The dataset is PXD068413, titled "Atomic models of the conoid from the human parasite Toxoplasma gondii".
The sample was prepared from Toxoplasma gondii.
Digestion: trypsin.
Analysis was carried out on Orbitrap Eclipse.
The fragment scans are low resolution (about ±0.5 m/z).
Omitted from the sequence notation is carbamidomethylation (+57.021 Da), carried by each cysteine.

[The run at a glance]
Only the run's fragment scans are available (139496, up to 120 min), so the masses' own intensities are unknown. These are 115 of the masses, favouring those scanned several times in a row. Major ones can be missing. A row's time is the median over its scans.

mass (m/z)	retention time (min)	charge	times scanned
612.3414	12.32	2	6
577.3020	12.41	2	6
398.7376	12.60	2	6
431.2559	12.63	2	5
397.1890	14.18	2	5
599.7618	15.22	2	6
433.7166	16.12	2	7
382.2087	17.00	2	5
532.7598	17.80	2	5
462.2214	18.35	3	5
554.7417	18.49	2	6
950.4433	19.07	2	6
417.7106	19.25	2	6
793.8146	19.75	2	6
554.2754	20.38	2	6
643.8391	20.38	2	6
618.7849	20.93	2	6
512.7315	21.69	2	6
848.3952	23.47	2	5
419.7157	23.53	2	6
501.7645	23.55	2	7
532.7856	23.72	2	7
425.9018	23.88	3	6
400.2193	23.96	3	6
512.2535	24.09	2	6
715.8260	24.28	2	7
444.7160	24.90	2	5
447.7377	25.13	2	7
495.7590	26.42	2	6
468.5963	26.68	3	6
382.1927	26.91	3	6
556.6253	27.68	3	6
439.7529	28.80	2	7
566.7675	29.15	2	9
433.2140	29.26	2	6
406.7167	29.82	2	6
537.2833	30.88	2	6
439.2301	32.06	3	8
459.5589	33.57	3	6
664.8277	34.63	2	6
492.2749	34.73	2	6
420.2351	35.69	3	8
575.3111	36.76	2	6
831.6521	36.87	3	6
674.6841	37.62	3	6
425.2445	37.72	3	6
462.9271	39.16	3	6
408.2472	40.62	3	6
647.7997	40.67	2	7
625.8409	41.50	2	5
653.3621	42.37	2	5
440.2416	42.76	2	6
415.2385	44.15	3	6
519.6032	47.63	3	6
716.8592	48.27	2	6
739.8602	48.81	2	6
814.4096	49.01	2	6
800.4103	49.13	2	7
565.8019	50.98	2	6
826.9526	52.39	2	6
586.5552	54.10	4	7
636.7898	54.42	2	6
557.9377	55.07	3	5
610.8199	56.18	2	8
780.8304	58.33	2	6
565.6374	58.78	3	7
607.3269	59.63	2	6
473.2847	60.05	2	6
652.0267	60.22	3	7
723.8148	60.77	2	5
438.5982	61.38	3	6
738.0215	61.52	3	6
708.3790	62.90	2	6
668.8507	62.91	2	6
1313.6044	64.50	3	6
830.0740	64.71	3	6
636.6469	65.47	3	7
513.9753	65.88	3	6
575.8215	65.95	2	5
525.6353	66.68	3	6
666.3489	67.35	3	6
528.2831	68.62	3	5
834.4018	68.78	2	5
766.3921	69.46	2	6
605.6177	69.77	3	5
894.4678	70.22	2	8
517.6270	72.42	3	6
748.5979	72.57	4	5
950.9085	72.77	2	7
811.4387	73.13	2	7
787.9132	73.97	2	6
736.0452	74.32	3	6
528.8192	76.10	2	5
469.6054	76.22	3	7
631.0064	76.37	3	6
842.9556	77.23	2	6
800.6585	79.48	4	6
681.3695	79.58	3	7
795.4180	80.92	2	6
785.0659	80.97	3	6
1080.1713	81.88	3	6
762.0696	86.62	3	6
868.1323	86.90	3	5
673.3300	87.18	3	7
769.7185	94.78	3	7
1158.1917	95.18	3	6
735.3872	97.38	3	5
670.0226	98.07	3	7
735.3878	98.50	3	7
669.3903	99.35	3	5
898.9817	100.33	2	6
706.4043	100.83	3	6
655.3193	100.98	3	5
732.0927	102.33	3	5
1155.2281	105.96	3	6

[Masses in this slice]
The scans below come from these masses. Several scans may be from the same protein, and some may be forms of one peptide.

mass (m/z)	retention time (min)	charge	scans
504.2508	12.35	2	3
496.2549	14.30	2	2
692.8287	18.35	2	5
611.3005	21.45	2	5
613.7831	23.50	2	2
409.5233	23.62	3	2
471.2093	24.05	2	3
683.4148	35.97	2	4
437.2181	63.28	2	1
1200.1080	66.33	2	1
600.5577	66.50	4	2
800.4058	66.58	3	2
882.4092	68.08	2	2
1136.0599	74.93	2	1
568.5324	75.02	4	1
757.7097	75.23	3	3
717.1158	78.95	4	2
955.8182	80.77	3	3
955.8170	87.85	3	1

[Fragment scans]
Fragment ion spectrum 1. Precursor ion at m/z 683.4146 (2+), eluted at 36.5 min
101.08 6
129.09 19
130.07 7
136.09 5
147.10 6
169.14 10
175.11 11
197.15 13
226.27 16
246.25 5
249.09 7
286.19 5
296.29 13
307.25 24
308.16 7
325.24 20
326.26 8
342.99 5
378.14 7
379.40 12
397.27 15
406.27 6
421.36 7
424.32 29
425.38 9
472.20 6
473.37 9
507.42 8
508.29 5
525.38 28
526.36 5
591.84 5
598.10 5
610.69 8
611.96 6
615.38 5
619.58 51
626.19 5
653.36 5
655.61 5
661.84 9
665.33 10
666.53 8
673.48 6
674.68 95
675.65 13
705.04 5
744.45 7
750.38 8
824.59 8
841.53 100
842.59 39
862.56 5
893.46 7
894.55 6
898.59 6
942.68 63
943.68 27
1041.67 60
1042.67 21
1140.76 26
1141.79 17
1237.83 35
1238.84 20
Assignment: KPVVTPGTLGIQR [99%]
Protein: Doublecortin domain-containing protein (TGME49_256030, A0A125YHL5)
Fragment assignments:
| m/z | ion |
|---|---|
| 101.08 | a1+ |
| 175.11 | y1+ |
| 226.27 | b2+ |
| 286.19 | y2-NH3+ |
| 307.25 | b3-H2O+ |
| 325.24 | b3+ |
| 406.27 | b4-H2O+ |
| 421.36 | y8++ |
| 424.32 | b4+ |
| 425.38 | b4+ 13C |
| 473.37 | y4+ |
| 507.42 | b5-H2O+ |
| 525.38 | b5+ |
| 526.36 | b5+ 13C |
| 619.58 | y12++ |
| 674.68 | precursor-H2O++ |
| 744.45 | y7+ |
| 824.59 | y8-NH3+ |
| 841.53 | y8+ |
| 842.59 | y8+ 13C |
| 893.46 | b9+ |
| 942.68 | y9+ |
| 943.68 | y9+ 13C |
| 1041.67 | y10+ |
| 1042.67 | y10+ 13C |
| 1140.76 | y11+ |
| 1141.79 | y11+ 13C |
| 1237.83 | y12+ |
| 1238.84 | y12+ 13C |

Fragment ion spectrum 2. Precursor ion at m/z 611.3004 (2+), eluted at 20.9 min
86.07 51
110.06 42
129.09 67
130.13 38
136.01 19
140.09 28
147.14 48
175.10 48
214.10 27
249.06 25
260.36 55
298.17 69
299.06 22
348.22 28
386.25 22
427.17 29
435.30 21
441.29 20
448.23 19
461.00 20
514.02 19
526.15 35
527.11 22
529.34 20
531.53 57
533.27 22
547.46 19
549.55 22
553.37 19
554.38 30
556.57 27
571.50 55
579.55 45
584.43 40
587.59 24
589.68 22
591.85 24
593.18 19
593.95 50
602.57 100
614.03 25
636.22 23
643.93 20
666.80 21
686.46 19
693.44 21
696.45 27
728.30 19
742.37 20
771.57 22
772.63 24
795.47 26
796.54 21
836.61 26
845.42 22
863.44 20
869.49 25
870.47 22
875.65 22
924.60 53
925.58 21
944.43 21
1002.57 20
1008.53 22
Assignment: CHEVYSSVIK [99%]
Protein: Doublecortin domain-containing protein (TGME49_256030, A0A125YHL5)
Fragment assignments:
| m/z | ion |
|---|---|
| 86.07 | immonium L/I |
| 110.06 | immonium H |
| 129.09 | y1-H2O+ |
| 136.01 | immonium Y |
| 147.14 | y1+ |
| 260.36 | y2+ |
| 298.17 | b2+ |
| 427.17 | b3+ |
| 526.15 | b4+ |
| 531.53 | y9++ |
| 533.27 | y5+ |
| 602.57 | precursor-H2O++ |
| 696.45 | y6+ |
| 795.47 | y7+ |
| 845.42 | b7-H2O+ |
| 863.44 | b7+ |
| 924.60 | y8+ |
| 925.58 | y8+ 13C |
| 944.43 | b8-H2O+ |

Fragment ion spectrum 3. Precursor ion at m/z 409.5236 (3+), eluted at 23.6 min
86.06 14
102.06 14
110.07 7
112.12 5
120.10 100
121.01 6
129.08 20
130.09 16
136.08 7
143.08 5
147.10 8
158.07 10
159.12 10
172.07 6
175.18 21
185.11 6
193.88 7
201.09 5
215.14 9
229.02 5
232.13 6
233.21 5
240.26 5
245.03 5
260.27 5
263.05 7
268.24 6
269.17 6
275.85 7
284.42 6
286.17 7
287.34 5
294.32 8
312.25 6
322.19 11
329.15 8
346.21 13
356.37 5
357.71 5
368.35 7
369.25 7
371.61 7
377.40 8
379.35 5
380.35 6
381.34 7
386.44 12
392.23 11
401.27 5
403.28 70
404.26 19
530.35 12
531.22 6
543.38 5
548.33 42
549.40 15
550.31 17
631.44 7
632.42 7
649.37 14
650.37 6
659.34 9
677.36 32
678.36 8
Assignment: ERFDEFGNGR [99%]
Protein: Doublecortin domain-containing protein (TGME49_256030, A0A125YHL5)
Fragment assignments:
| m/z | ion |
|---|---|
| 102.06 | a1+ |
| 120.10 | immonium F |
| 158.07 | y1-NH3+ |
| 175.18 | y1+ |
| 215.14 | y2-NH3+ |
| 232.13 | y2+ |
| 268.24 | b2-H2O+ |
| 269.17 | b2-NH3+ |
| 275.85 | y5++ |
| 286.17 | b2+ |
| 346.21 | y3+ |
| 403.28 | y4+ |
| 404.26 | y4+ 13C |
| 530.35 | b4-H2O+ |
| 548.33 | b4+ |
| 550.31 | y5+ |
| 659.34 | b5-H2O+ |
| 677.36 | b5+ |
| 678.36 | b5+ 13C |

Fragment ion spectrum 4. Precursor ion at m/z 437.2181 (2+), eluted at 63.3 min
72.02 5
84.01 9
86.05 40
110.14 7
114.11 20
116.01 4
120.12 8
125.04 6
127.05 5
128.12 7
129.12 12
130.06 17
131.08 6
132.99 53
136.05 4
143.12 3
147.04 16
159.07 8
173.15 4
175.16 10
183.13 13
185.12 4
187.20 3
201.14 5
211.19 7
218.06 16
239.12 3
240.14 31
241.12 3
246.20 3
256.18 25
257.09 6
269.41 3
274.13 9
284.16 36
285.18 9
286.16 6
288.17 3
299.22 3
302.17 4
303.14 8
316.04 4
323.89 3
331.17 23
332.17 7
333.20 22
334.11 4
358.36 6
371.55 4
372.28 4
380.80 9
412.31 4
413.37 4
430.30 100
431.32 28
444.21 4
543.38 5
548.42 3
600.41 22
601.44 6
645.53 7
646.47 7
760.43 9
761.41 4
Assignment: [+42.0106]-ACGIPWK [99%]
Protein: Doublecortin domain-containing protein (TGME49_256030, A0A125YHL5)
Fragment assignments:
| m/z | ion |
|---|---|
| 114.11 | b1+ |
| 129.12 | y1-H2O+ |
| 130.06 | y1-NH3+ |
| 147.04 | y1+ |
| 159.07 | immonium W |
| 246.20 | a2+ |
| 256.18 | b2-H2O+ |
| 274.13 | b2+ |
| 303.14 | a3+ |
| 331.17 | b3+ |
| 333.20 | y2+ |
| 380.80 | y6++ |
| 412.31 | y3-H2O+ |
| 430.30 | y3+ |
| 431.32 | y3+ 13C |
| 444.21 | b4+ |
| 543.38 | y4+ |
| 600.41 | y5+ |
| 601.44 | y5+ 13C |
| 760.43 | y6+ |
| 761.41 | y6+ 13C |

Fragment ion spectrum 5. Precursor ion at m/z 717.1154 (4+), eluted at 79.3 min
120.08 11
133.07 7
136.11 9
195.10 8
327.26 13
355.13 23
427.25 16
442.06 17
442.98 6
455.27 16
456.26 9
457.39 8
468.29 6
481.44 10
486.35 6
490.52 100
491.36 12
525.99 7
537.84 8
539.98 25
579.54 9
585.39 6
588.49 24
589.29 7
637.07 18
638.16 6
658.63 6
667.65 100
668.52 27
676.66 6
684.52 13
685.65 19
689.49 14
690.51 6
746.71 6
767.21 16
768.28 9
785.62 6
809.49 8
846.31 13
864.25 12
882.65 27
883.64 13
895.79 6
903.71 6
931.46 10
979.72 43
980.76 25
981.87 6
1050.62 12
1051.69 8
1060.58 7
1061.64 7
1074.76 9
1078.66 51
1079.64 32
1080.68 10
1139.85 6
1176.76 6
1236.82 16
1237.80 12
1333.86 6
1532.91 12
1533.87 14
Assignment: QAERPGEYFPPPYPPCPPTVVTPLR [99%]
Protein: Doublecortin domain-containing protein (TGME49_256030, A0A125YHL5)
Fragment assignments:
| m/z | ion |
|---|---|
| 120.08 | immonium F |
| 136.11 | immonium Y |
| 442.06 | y8++ |
| 468.29 | b4-NH3+ |
| 486.35 | y4+ |
| 490.52 | y9++ |
| 539.98 | b9++ |
| 585.39 | y5+ |
| 588.49 | b10++ |
| 637.07 | b11++ |
| 658.63 | y12-H2O++ |
| 667.65 | y12++ |
| 676.66 | b12-H2O++ |
| 684.52 | y6+ |
| 685.65 | b12++ |
| 767.21 | b13++ |
| 785.62 | y7+ |
| 846.31 | y15++ |
| 864.25 | b15++ |
| 882.65 | y8+ |
| 883.64 | y8+ 13C |
| 931.46 | b8+ |
| 979.72 | y9+ |
| 980.76 | y9+ 13C |
| 1050.62 | a9+ |
| 1060.58 | b9-H2O+ |
| 1061.64 | b9-NH3+ |
| 1078.66 | b9+ |
| 1079.64 | b9+ 13C |
| 1139.85 | y10+ |
| 1236.82 | y11+ |
| 1237.80 | y11+ 13C |
| 1532.91 | b13+ |

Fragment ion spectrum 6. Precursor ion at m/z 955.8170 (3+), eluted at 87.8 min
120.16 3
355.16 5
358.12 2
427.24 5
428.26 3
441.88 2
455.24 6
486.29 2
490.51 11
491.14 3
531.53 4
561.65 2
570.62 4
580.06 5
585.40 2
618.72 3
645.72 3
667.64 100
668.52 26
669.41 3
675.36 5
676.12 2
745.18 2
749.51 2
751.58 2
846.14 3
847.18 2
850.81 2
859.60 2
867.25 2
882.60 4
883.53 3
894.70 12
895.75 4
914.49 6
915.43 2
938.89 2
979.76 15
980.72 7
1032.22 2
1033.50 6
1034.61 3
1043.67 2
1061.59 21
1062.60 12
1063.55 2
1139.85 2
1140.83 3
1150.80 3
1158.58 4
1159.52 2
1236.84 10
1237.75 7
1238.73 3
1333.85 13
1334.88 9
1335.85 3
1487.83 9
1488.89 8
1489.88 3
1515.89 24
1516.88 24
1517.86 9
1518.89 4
Same neutral mass as scan 5, at another charge, but 8 min later. Shared peaks include that scan's y5+, y8+, y9+, y9++, y10+, y11+, y12++ and y15++.
Assignment: QAERPGEYFPPPYPPCPPTVVTPLR [90%]
Protein: Doublecortin domain-containing protein (TGME49_256030, A0A125YHL5)
Fragment assignments:
| m/z | ion |
|---|---|
| 120.16 | immonium F |
| 486.29 | y4+ |
| 490.51 | y9++ |
| 570.62 | y10++ |
| 585.40 | y5+ |
| 667.64 | y12++ |
| 846.14 | y15++ |
| 882.60 | y8+ |
| 894.70 | y16++ |
| 914.49 | b8-NH3+ |
| 915.43 | b8-NH3+ 13C |
| 979.76 | y9+ |
| 980.72 | y9+ 13C |
| 1032.22 | b18-H2O++ |
| 1061.59 | b9-NH3+ |
| 1062.60 | b9-NH3+ 13C |
| 1139.85 | y10+ |
| 1158.58 | b10-NH3+ |
| 1159.52 | b10-NH3+ 13C |
| 1236.84 | y11+ |
| 1237.75 | y11+ 13C |
| 1333.85 | y12+ or y23++ |
| 1515.89 | b13-NH3+ |
| 1516.88 | b13-NH3+ 13C |

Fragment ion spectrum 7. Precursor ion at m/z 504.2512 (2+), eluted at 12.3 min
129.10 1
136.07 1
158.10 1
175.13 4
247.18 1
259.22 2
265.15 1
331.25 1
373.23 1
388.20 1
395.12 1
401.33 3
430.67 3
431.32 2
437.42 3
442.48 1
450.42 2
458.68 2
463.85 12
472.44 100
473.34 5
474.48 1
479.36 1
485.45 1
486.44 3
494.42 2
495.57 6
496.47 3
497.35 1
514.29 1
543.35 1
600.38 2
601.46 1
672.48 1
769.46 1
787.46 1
Assignment: RDELM[+15.9949]ATR [90%]
Protein: Doublecortin domain-containing protein (TGME49_256030, A0A125YHL5)
Fragment assignments:
| m/z | ion |
|---|---|
| 175.13 | y1+ |
| 401.33 | b3+ |
| 486.44 | a4+ |
| 495.57 | precursor-H2O++ |

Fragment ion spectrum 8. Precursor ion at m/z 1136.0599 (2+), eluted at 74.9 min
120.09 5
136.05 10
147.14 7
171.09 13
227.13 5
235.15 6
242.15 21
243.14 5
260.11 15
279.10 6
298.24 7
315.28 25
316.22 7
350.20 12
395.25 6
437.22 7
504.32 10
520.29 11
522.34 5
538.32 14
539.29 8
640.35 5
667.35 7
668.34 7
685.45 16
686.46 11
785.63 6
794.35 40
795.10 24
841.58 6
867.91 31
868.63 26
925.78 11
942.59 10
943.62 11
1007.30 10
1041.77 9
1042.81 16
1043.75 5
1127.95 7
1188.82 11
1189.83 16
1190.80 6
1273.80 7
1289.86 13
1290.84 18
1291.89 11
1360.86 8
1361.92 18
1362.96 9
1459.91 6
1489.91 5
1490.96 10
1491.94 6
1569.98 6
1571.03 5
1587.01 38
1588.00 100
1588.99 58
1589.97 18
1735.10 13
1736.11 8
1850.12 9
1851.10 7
Assignment: TSAYDFPEATFVTRPCLPAK [99%]
Protein: Doublecortin domain-containing protein (TGME49_256030, A0A125YHL5)
Fragment assignments:
| m/z | ion |
|---|---|
| 120.09 | immonium F |
| 136.05 | immonium Y |
| 147.14 | y1+ |
| 171.09 | b2-H2O+ |
| 242.15 | b3-H2O+ |
| 260.11 | b3+ |
| 298.24 | y3-NH3+ |
| 315.28 | y3+ |
| 395.25 | a4+ |
| 520.29 | b5-H2O+ |
| 538.32 | b5+ |
| 667.35 | b6-H2O+ |
| 685.45 | b6+ or y6+ |
| 794.35 | y14++ |
| 841.58 | y7+ |
| 867.91 | y15++ |
| 942.59 | y8+ |
| 1041.77 | y9+ |
| 1188.82 | y10+ |
| 1289.86 | y11+ |
| 1360.86 | y12+ |
| 1489.91 | y13+ |
| 1587.01 | y14+ |

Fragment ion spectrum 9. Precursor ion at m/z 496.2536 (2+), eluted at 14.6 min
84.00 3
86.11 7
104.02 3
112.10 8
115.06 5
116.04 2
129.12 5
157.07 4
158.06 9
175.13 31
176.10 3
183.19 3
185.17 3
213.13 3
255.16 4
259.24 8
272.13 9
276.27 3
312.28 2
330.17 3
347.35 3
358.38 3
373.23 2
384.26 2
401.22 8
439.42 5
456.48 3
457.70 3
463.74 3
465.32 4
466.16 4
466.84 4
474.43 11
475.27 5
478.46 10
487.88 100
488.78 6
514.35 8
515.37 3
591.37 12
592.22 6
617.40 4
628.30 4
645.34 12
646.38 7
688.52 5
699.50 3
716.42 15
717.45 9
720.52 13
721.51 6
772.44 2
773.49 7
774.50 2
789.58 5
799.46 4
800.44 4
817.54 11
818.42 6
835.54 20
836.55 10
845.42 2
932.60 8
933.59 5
Assignment: RDELMATR [99%]
Protein: Doublecortin domain-containing protein (TGME49_256030, A0A125YHL5)
Fragment assignments:
| m/z | ion |
|---|---|
| 86.11 | immonium L/I |
| 104.02 | immonium M |
| 129.12 | a1+ |
| 158.06 | y1-NH3+ |
| 175.13 | y1+ |
| 255.16 | b2-NH3+ |
| 259.24 | y2-NH3+ |
| 272.13 | b2+ |
| 276.27 | y2+ |
| 330.17 | y3-NH3+ |
| 347.35 | y3+ |
| 373.23 | a3+ |
| 384.26 | b3-NH3+ |
| 401.22 | b3+ |
| 478.46 | y4+ |
| 514.35 | b4+ |
| 515.37 | b4+ 13C |
| 591.37 | y5+ |
| 592.22 | y5+ 13C |
| 628.30 | b5-NH3+ |
| 645.34 | b5+ |
| 699.50 | b6-NH3+ |
| 716.42 | b6+ |
| 717.45 | b6+ 13C |
| 720.52 | y6+ |
| 721.51 | y6+ 13C |
| 799.46 | b7-H2O+ |
| 800.44 | b7-NH3+ |
| 817.54 | b7+ |
| 835.54 | y7+ |
| 836.55 | y7+ 13C |

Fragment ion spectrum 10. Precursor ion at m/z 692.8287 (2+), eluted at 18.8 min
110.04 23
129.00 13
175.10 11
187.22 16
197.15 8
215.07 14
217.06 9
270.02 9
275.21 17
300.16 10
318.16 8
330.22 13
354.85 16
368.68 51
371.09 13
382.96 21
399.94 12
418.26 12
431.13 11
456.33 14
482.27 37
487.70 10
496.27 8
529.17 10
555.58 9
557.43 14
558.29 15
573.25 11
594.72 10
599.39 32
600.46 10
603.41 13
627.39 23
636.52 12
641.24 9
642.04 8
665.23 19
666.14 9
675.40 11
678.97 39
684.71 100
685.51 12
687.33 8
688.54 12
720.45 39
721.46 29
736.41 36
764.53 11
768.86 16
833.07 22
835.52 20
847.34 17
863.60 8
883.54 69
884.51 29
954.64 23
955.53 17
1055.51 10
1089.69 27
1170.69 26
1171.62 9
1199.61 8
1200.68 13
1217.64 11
Assignment: LTDTAYYTGSHR [99%]
Protein: Doublecortin domain-containing protein (TGME49_256030, A0A125YHL5)
Fragment assignments:
| m/z | ion |
|---|---|
| 110.04 | immonium H |
| 175.10 | y1+ |
| 187.22 | a2+ |
| 197.15 | b2-H2O+ |
| 215.07 | b2+ |
| 330.22 | b3+ |
| 431.13 | b4+ |
| 456.33 | y4+ |
| 557.43 | y5+ |
| 636.52 | y11++ |
| 665.23 | b6+ |
| 666.14 | b6+ 13C |
| 720.45 | y6+ |
| 883.54 | y7+ |
| 884.51 | y7+ 13C |
| 954.64 | y8+ |
| 955.53 | y8+ 13C |
| 1055.51 | y9+ |
| 1170.69 | y10+ |
| 1171.62 | y10+ 13C |

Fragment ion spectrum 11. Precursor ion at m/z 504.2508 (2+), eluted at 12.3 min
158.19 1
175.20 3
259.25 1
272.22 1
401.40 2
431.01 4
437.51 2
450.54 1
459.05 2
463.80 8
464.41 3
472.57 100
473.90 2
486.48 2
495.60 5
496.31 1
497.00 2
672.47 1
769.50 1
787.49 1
Assignment: RDELM[+15.9949]ATR [90%]
Protein: Doublecortin domain-containing protein (TGME49_256030, A0A125YHL5)
Fragment assignments:
| m/z | ion |
|---|---|
| 175.20 | y1+ |
| 401.40 | b3+ |
| 495.60 | precursor-H2O++ |

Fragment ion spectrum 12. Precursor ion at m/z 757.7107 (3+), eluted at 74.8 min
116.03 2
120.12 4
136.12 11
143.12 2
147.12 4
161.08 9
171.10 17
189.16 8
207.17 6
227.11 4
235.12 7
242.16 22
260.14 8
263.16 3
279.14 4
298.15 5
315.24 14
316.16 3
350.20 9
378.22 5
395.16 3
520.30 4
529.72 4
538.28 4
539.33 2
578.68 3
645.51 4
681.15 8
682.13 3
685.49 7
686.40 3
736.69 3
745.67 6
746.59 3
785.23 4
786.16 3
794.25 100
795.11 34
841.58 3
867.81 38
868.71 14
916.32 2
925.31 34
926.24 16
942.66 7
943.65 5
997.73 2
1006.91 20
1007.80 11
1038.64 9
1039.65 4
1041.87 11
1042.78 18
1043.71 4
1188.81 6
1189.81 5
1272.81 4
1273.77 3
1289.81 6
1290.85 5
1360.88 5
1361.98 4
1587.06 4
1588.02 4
The same neutral mass as scan 8, at another charge and at about the same time. The peaks in common include scan 8's y1+, y3+, y7+, y8+, y10+, y11+, y12+ and y15++.
Assignment: TSAYDFPEATFVTRPCLPAK [99%]
Protein: Doublecortin domain-containing protein (TGME49_256030, A0A125YHL5)
Fragment assignments:
| m/z | ion |
|---|---|
| 120.12 | immonium F |
| 136.12 | immonium Y |
| 147.12 | y1+ |
| 161.08 | a2+ |
| 171.10 | b2-H2O+ |
| 189.16 | b2+ |
| 242.16 | b3-H2O+ |
| 260.14 | b3+ |
| 315.24 | y3+ |
| 520.30 | b5-H2O+ |
| 538.28 | b5+ |
| 645.51 | y11++ |
| 681.15 | y12++ |
| 745.67 | y13++ |
| 794.25 | y14++ or b14++ |
| 841.58 | y7+ |
| 867.81 | y15++ |
| 925.31 | y16++ |
| 942.66 | y8+ |
| 943.65 | y8+ 13C |
| 997.73 | y17-H2O++ |
| 1006.91 | y17++ |
| 1041.87 | y9+ or y18++ |
| 1188.81 | y10+ |
| 1189.81 | y10+ 13C |
| 1272.81 | y11-NH3+ |
| 1273.77 | y11-NH3+ 13C |
| 1289.81 | y11+ |
| 1290.85 | y11+ 13C |
| 1360.88 | y12+ |
| 1361.98 | y12+ 13C |

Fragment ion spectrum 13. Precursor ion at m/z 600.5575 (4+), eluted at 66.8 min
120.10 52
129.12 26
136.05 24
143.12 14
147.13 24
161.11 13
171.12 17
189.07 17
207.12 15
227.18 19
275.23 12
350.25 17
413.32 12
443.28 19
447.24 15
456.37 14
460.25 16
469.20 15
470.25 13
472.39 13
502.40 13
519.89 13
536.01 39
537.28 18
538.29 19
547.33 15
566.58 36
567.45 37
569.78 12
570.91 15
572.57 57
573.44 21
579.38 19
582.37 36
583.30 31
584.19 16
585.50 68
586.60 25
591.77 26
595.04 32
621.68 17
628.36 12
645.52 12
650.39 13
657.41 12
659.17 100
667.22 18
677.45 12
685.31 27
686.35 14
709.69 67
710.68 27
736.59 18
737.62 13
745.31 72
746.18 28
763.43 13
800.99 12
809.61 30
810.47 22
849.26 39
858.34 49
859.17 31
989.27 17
Against scan 12, the neutral mass is about 128.09 Da heavier. Shared peaks include scan 12's b2+, b5+ and y1+. Moved by the same mass, divided by the ion's charge: scan 12's y3+ to 443.28 (y4+ here), y11++ to 709.69 (y12++ here), y12++ to 745.31 (y13++ here), y13++ to 809.61 (y14++ here), y16++ to 989.27 (y17++ here).
Assignment: TSAYDFPEATFVTRPCLPAKK [99%]
Protein: Doublecortin domain-containing protein (TGME49_256030, A0A125YHL5)
Fragment assignments:
| m/z | ion |
|---|---|
| 120.10 | immonium F |
| 129.12 | y1-H2O+ |
| 136.05 | immonium Y |
| 147.13 | y1+ |
| 161.11 | a2+ |
| 171.12 | b2-H2O+ |
| 189.07 | b2+ |
| 275.23 | y2+ |
| 443.28 | y4+ |
| 536.01 | y9++ |
| 538.29 | b5+ |
| 572.57 | y15+++ |
| 585.50 | y10++ |
| 621.68 | y16+++ |
| 659.17 | y11++ |
| 667.22 | b6-H2O+ |
| 685.31 | b6+ |
| 686.35 | b6+ 13C |
| 709.69 | y12++ |
| 745.31 | y13++ |
| 809.61 | y14++ |
| 858.34 | y15++ |
| 989.27 | y17++ |

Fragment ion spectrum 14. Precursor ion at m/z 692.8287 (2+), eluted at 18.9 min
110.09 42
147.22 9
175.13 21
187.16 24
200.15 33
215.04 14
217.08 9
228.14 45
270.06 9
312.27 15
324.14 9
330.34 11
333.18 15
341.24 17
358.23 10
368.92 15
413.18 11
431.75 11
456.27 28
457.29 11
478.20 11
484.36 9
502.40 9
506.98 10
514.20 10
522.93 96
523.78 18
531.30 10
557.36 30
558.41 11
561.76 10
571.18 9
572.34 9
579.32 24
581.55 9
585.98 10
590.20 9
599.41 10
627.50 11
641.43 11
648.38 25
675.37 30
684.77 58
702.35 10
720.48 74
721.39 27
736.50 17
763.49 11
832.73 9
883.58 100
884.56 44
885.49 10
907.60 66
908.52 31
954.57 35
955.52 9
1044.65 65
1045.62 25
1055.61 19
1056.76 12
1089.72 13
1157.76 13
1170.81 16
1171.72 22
The same precursor as scan 10 and at about the same time. The peaks in common include that scan's b3+, y1+, y4+, y5+, y6+, y7+, y8+ and y9+.
Assignment: LTDTAYYTGSHR [99%]
Protein: Doublecortin domain-containing protein (TGME49_256030, A0A125YHL5)
Fragment assignments:
| m/z | ion |
|---|---|
| 110.09 | immonium H |
| 175.13 | y1+ |
| 187.16 | a2+ |
| 312.27 | y2+ or b3-H2O+ |
| 330.34 | b3+ |
| 456.27 | y4+ |
| 457.29 | y4+ 13C |
| 484.36 | b5-H2O+ |
| 502.40 | b5+ |
| 557.36 | y5+ |
| 558.41 | y5+ 13C |
| 585.98 | y10++ |
| 684.77 | precursor-NH3++ |
| 720.48 | y6+ |
| 721.39 | y6+ 13C |
| 883.58 | y7+ |
| 884.56 | y7+ 13C |
| 954.57 | y8+ |
| 955.52 | y8+ 13C |
| 1055.61 | y9+ |
| 1056.76 | y9+ 13C |

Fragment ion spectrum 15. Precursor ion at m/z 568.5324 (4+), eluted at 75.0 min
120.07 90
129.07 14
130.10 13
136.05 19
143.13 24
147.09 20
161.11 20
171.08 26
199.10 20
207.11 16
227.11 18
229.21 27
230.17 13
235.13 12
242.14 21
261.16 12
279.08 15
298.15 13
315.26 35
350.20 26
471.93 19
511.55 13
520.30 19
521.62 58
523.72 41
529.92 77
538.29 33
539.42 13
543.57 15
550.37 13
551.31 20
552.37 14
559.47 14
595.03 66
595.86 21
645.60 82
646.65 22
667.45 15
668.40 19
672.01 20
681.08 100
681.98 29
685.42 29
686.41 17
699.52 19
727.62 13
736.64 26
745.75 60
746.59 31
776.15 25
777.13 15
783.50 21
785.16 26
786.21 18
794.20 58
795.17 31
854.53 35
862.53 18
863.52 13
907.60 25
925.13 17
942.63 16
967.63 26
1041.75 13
The same neutral mass as scan 8, at another charge and at about the same time. Recurring here: that scan's b5+, y1+, y3+, y8+ and y9+.
Assignment: TSAYDFPEATFVTRPCLPAK [99%]
Protein: Doublecortin domain-containing protein (TGME49_256030, A0A125YHL5)
Fragment assignments:
| m/z | ion |
|---|---|
| 120.07 | immonium F |
| 129.07 | y1-H2O+ |
| 136.05 | immonium Y |
| 147.09 | y1+ |
| 161.11 | a2+ |
| 171.08 | b2-H2O+ |
| 242.14 | b3-H2O+ |
| 315.26 | y3+ |
| 471.93 | y8++ |
| 520.30 | b5-H2O+ |
| 521.62 | y9++ |
| 529.92 | y14+++ |
| 538.29 | b5+ |
| 539.42 | b5+ 13C |
| 595.03 | y10++ |
| 645.60 | y11++ |
| 667.45 | y6-H2O+ or b6-H2O+ |
| 681.08 | y12++ |
| 685.42 | y6+ or b6+ |
| 745.75 | y13++ |
| 785.16 | b14-H2O++ or y14-H2O++ |
| 794.20 | y14++ or b14++ |
| 925.13 | y16++ |
| 942.63 | y8+ |
| 1041.75 | y9+ |

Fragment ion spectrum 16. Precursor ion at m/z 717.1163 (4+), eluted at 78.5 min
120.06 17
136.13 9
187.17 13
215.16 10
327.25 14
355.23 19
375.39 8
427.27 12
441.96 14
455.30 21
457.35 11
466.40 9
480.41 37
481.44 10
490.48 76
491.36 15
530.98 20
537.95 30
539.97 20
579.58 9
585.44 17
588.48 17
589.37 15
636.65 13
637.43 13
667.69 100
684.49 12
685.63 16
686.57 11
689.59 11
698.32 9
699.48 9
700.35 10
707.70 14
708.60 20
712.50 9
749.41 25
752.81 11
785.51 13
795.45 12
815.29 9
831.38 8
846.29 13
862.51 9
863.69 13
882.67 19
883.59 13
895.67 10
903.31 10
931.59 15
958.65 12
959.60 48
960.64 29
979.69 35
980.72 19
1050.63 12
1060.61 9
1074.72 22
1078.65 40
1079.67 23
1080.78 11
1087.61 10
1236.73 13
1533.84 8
The same precursor as scan 5. Shared peaks include scan 5's y7+, y8+, y8++, y9+, y9++, y11+, y12++ and y15++.
Assignment: QAERPGEYFPPPYPPCPPTVVTPLR [99%]
Protein: Doublecortin domain-containing protein (TGME49_256030, A0A125YHL5)
Fragment assignments:
| m/z | ion |
|---|---|
| 120.06 | immonium F |
| 136.13 | immonium Y |
| 441.96 | y8++ |
| 457.35 | a4+ or b8-H2O++ |
| 466.40 | b8++ |
| 490.48 | y9++ |
| 539.97 | b9++ |
| 585.44 | y5+ |
| 588.48 | b10++ |
| 667.69 | y12++ |
| 684.49 | y6+ |
| 685.63 | b12++ |
| 785.51 | y7+ |
| 846.29 | y15++ |
| 882.67 | y8+ |
| 883.59 | y8+ 13C |
| 931.59 | b8+ |
| 979.69 | y9+ |
| 980.72 | y9+ 13C |
| 1050.63 | a9+ |
| 1060.61 | b9-H2O+ |
| 1078.65 | b9+ |
| 1079.67 | b9+ 13C |
| 1236.73 | y11+ |

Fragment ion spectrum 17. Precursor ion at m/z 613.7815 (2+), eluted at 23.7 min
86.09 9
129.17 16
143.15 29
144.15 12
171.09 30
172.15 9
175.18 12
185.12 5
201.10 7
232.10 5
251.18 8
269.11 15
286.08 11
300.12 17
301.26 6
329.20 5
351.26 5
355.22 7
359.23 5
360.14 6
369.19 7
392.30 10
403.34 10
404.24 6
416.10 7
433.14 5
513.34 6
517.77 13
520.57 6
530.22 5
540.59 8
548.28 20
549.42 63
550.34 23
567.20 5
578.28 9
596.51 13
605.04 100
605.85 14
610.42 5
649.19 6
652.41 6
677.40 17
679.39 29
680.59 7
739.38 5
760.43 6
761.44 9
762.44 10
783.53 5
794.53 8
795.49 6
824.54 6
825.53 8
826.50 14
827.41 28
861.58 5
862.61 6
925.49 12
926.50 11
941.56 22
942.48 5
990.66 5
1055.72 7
The same neutral mass as scan 3, at another charge and at about the same time. Recurring here: that scan's b2+, b4+, b5+, y1+, y2+, y4+ and y5+.
Assignment: ERFDEFGNGR [99%]
Protein: Doublecortin domain-containing protein (TGME49_256030, A0A125YHL5)
Fragment assignments:
| m/z | ion |
|---|---|
| 175.18 | y1+ |
| 232.10 | y2+ |
| 269.11 | b2-NH3+ |
| 286.08 | b2+ |
| 329.20 | y3-NH3+ |
| 403.34 | y4+ |
| 416.10 | b3-NH3+ |
| 433.14 | b3+ |
| 530.22 | b4-H2O+ |
| 548.28 | b4+ |
| 549.42 | y9++ |
| 550.34 | y5+ |
| 605.04 | precursor-H2O++ |
| 677.40 | b5+ |
| 679.39 | y6+ |
| 794.53 | y7+ |
| 824.54 | b6+ |
| 941.56 | y8+ |
| 942.48 | y8+ 13C |

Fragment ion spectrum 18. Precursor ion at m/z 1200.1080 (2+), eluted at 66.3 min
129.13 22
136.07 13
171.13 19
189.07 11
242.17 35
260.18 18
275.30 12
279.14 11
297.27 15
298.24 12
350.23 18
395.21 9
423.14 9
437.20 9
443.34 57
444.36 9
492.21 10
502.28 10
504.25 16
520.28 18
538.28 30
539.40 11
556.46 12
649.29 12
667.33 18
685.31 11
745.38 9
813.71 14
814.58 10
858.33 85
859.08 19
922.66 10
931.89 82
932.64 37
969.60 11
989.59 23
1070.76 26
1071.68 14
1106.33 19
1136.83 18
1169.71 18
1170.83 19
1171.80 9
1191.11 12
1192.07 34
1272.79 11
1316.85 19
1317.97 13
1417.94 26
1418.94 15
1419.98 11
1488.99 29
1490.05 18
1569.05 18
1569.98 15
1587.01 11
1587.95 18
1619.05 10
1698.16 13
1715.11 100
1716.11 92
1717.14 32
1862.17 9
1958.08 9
The same neutral mass as scan 13, at another charge and at about the same time. The peaks in common include scan 13's b2+, b5+, b6+, y2+, y4+ and y15++.
Assignment: TSAYDFPEATFVTRPCLPAKK [99%]
Protein: Doublecortin domain-containing protein (TGME49_256030, A0A125YHL5)
Fragment assignments:
| m/z | ion |
|---|---|
| 129.13 | y1-H2O+ |
| 136.07 | immonium Y |
| 171.13 | b2-H2O+ |
| 189.07 | b2+ |
| 242.17 | b3-H2O+ |
| 260.18 | b3+ |
| 275.30 | y2+ |
| 395.21 | a4+ |
| 443.34 | y4+ |
| 444.36 | y4+ 13C |
| 520.28 | b5-H2O+ |
| 538.28 | b5+ |
| 539.40 | b5+ 13C |
| 556.46 | y5+ |
| 667.33 | b6-H2O+ |
| 685.31 | b6+ |
| 813.71 | y7+ |
| 858.33 | y15++ |
| 922.66 | b16++ or y16-H2O++ |
| 931.89 | y16++ |
| 969.60 | y8+ |
| 1070.76 | y9+ |
| 1071.68 | y9+ 13C |
| 1106.33 | y19++ |
| 1169.71 | y10+ |
| 1191.11 | precursor-H2O++ |
| 1192.07 | precursor-NH3++ |
| 1316.85 | y11+ |
| 1317.97 | y11+ 13C |
| 1417.94 | y12+ |
| 1418.94 | y12+ 13C |
| 1488.99 | y13+ |
| 1490.05 | y13+ 13C |
| 1715.11 | y15+ |
| 1716.11 | y15+ 13C |
| 1862.17 | y16+ |

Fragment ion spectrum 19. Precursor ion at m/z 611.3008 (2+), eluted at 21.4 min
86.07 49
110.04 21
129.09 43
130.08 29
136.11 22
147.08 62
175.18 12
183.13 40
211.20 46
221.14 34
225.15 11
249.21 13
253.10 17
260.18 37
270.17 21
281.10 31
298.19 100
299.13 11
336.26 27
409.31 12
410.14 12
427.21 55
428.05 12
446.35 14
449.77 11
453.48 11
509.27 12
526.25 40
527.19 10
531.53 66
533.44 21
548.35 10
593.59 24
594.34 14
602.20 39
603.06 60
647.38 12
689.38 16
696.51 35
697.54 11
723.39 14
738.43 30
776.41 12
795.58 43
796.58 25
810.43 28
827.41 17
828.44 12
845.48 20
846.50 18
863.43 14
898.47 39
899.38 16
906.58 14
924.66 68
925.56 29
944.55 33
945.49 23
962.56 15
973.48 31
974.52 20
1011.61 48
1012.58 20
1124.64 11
Same precursor as scan 2. The peaks in common include that scan's b7+, y1+, y2+, y5+, y6+, y7+, y8+ and y9++.
Assignment: CHEVYSSVIK [99%]
Protein: Doublecortin domain-containing protein (TGME49_256030, A0A125YHL5)
Fragment assignments:
| m/z | ion |
|---|---|
| 86.07 | immonium L/I |
| 110.04 | immonium H |
| 129.09 | y1-H2O+ |
| 136.11 | immonium Y |
| 147.08 | y1+ |
| 260.18 | y2+ |
| 270.17 | a2+ |
| 298.19 | b2+ |
| 427.21 | b3+ |
| 428.05 | b3+ 13C |
| 446.35 | y4+ |
| 526.25 | b4+ |
| 527.19 | b4+ 13C |
| 531.53 | y9++ |
| 533.44 | y5+ |
| 602.20 | precursor-H2O++ |
| 689.38 | b5+ |
| 696.51 | y6+ |
| 697.54 | y6+ 13C |
| 776.41 | b6+ |
| 795.58 | y7+ |
| 796.58 | y7+ 13C |
| 845.48 | b7-H2O+ |
| 863.43 | b7+ |
| 906.58 | y8-H2O+ |
| 924.66 | y8+ |
| 925.56 | y8+ 13C |
| 962.56 | b8+ |

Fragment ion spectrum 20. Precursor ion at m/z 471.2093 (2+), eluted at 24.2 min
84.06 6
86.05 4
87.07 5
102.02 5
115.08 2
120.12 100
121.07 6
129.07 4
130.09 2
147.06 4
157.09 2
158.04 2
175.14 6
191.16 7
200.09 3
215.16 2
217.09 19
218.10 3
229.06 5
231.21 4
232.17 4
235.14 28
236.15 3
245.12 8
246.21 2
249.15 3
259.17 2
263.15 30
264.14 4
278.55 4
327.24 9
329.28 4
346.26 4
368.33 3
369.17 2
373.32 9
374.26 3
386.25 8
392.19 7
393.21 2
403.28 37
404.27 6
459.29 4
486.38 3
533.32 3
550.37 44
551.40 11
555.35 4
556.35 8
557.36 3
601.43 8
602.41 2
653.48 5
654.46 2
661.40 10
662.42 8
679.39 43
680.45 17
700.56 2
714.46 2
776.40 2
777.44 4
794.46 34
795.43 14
Against scan 17, the neutral mass is about 285.14 Da lighter. Recurring here: scan 17's y1+, y2+, y4+, y5+, y6+ and y7+. Shifted by that mass: scan 17's b4+ to 263.15 (b2+ here), b5+ to 392.19 (b3+ here).
Assignment: FDEFGNGR [99%]
Protein: Doublecortin domain-containing protein (TGME49_256030, A0A125YHL5)
Fragment assignments:
| m/z | ion |
|---|---|
| 175.14 | y1+ |
| 215.16 | y2-NH3+ |
| 232.17 | y2+ |
| 235.14 | a2+ |
| 245.12 | b2-H2O+ |
| 263.15 | b2+ |
| 329.28 | y3-NH3+ |
| 346.26 | y3+ |
| 386.25 | y4-NH3+ |
| 392.19 | b3+ |
| 393.21 | b3+ 13C |
| 403.28 | y4+ |
| 404.27 | y4+ 13C |
| 533.32 | y5-NH3+ |
| 550.37 | y5+ |
| 551.40 | y5+ 13C |
| 661.40 | y6-H2O+ |
| 679.39 | y6+ |
| 680.45 | y6+ 13C |
| 776.40 | y7-H2O+ |
| 777.44 | y7-NH3+ |
| 794.46 | y7+ |
| 795.43 | y7+ 13C |

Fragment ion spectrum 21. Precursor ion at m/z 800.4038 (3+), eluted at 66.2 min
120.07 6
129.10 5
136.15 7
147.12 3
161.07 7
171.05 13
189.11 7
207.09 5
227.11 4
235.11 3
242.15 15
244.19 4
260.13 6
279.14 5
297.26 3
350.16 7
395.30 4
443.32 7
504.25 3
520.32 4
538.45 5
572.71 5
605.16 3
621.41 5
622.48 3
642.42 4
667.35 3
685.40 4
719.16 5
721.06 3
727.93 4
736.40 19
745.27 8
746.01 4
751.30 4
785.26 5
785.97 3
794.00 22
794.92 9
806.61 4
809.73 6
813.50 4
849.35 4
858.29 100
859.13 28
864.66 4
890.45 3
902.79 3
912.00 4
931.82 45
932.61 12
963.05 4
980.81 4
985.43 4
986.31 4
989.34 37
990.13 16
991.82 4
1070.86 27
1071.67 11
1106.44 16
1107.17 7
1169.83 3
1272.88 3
Same neutral mass as scan 13, at another charge. Recurring here: scan 13's b2+, b6+, y1+, y4+, y14++, y15++ and y17++.
Assignment: TSAYDFPEATFVTRPCLPAKK [99%]
Protein: Doublecortin domain-containing protein (TGME49_256030, A0A125YHL5)
Fragment assignments:
| m/z | ion |
|---|---|
| 120.07 | immonium F |
| 136.15 | immonium Y |
| 147.12 | y1+ |
| 161.07 | a2+ |
| 171.05 | b2-H2O+ |
| 189.11 | b2+ |
| 242.15 | b3-H2O+ |
| 260.13 | b3+ |
| 443.32 | y4+ |
| 520.32 | b5-H2O+ |
| 667.35 | b6-H2O+ |
| 685.40 | b6+ |
| 736.40 | y13-NH3++ or y13-H2O++ |
| 794.00 | b14++ |
| 809.73 | y14++ |
| 813.50 | y7+ |
| 858.29 | y15++ |
| 931.82 | y16++ |
| 989.34 | y17++ |
| 1070.86 | y18++ or y9+ |
| 1106.44 | y19++ |
| 1169.83 | y10+ |

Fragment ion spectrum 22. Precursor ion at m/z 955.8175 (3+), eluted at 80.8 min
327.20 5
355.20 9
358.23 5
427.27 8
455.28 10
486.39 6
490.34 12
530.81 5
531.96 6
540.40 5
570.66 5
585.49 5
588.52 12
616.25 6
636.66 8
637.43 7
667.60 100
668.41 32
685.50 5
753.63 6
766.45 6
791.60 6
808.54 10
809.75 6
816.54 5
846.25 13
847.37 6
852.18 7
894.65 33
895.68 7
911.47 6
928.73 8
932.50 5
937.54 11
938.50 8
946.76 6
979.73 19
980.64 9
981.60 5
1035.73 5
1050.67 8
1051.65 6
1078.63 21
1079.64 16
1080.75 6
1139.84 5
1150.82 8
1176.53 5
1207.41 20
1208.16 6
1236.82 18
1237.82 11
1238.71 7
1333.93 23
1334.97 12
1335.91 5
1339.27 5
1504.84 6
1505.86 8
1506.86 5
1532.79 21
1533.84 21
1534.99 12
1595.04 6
Same precursor as scan 6, but 7 min earlier. Recurring here: scan 6's y5+, y9+, y9++, y10+, y11+, y12++, y15++ and y16++.
Assignment: QAERPGEYFPPPYPPCPPTVVTPLR [90%]
Protein: Doublecortin domain-containing protein (TGME49_256030, A0A125YHL5)
Fragment assignments:
| m/z | ion |
|---|---|
| 486.39 | y4+ |
| 490.34 | y9++ |
| 585.49 | y5+ |
| 588.52 | b10++ |
| 667.60 | y12++ |
| 685.50 | b12++ |
| 846.25 | y15++ |
| 894.65 | y16++ |
| 979.73 | y9+ |
| 980.64 | y9+ 13C |
| 1078.63 | b9+ |
| 1079.64 | b9+ 13C |
| 1139.84 | y10+ |
| 1236.82 | y11+ |
| 1237.82 | y11+ 13C |
| 1333.93 | y12+ or y23++ |
| 1532.79 | b13+ |
| 1533.84 | b13+ 13C |

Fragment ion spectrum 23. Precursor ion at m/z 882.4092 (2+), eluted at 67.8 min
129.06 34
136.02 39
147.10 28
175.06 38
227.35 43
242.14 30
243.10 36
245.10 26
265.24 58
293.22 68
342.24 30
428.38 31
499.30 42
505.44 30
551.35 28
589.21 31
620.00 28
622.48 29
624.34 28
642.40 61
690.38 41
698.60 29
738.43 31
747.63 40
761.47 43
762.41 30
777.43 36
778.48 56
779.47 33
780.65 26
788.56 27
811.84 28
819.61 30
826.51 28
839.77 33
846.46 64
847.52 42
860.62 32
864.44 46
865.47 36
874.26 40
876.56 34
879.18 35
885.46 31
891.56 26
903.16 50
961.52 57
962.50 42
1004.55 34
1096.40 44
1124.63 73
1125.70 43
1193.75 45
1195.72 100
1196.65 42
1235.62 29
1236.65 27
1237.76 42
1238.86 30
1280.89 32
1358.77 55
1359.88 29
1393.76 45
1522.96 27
Assignment: EYLYAYDGLTESPSR [99%]
Protein: Doublecortin domain-containing protein (TGME49_256030, A0A125YHL5)
Fragment assignments:
| m/z | ion |
|---|---|
| 136.02 | immonium Y |
| 175.06 | y1+ |
| 265.24 | a2+ |
| 293.22 | b2+ |
| 551.35 | b4-H2O+ |
| 622.48 | b5-H2O+ |
| 846.46 | y8+ |
| 847.52 | y8+ 13C |
| 961.52 | y9+ |
| 962.50 | y9+ 13C |
| 1124.63 | y10+ |
| 1125.70 | y10+ 13C |
| 1195.72 | y11+ |
| 1196.65 | y11+ 13C |
| 1358.77 | y12+ |
| 1359.88 | y12+ 13C |

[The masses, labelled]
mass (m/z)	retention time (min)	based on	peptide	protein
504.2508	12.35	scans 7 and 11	RDELM[+15.9949]ATR	Doublecortin domain-containing protein (A0A125YHL5)
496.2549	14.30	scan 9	RDELMATR	Doublecortin domain-containing protein (A0A125YHL5)
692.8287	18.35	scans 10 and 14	LTDTAYYTGSHR	Doublecortin domain-containing protein (A0A125YHL5)
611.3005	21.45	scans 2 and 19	CHEVYSSVIK	Doublecortin domain-containing protein (A0A125YHL5)
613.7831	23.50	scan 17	ERFDEFGNGR	Doublecortin domain-containing protein (A0A125YHL5)
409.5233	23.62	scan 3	ERFDEFGNGR	Doublecortin domain-containing protein (A0A125YHL5)
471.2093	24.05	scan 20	FDEFGNGR	Doublecortin domain-containing protein (A0A125YHL5)
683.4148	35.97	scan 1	KPVVTPGTLGIQR	Doublecortin domain-containing protein (A0A125YHL5)
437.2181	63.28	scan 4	[+42.0106]-ACGIPWK	Doublecortin domain-containing protein (A0A125YHL5)
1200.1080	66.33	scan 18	TSAYDFPEATFVTRPCLPAKK	Doublecortin domain-containing protein (A0A125YHL5)
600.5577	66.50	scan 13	TSAYDFPEATFVTRPCLPAKK	Doublecortin domain-containing protein (A0A125YHL5)
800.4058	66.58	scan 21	TSAYDFPEATFVTRPCLPAKK	Doublecortin domain-containing protein (A0A125YHL5)
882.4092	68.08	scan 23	EYLYAYDGLTESPSR	Doublecortin domain-containing protein (A0A125YHL5)
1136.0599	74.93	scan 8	TSAYDFPEATFVTRPCLPAK	Doublecortin domain-containing protein (A0A125YHL5)
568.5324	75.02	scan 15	TSAYDFPEATFVTRPCLPAK	Doublecortin domain-containing protein (A0A125YHL5)
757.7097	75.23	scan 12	TSAYDFPEATFVTRPCLPAK	Doublecortin domain-containing protein (A0A125YHL5)
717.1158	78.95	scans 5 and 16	QAERPGEYFPPPYPPCPPTVVTPLR	Doublecortin domain-containing protein (A0A125YHL5)
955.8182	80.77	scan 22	QAERPGEYFPPPYPPCPPTVVTPLR	Doublecortin domain-containing protein (A0A125YHL5)
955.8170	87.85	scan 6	QAERPGEYFPPPYPPCPPTVVTPLR	Doublecortin domain-containing protein (A0A125YHL5)

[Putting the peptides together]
- Scans 1, 2, 3, 4, 5, 6, 7, 8, 9, 10, 11, 12, 13, 14, 15, 16, 17, 18, 19, 20, 21, 22 and 23: 11 peptides of Doublecortin domain-containing protein (TGME49_256030, A0A125YHL5). These scans cover residues 2-8, 12-65, 76-97, 103-127 and 131-143 of its 256 residues.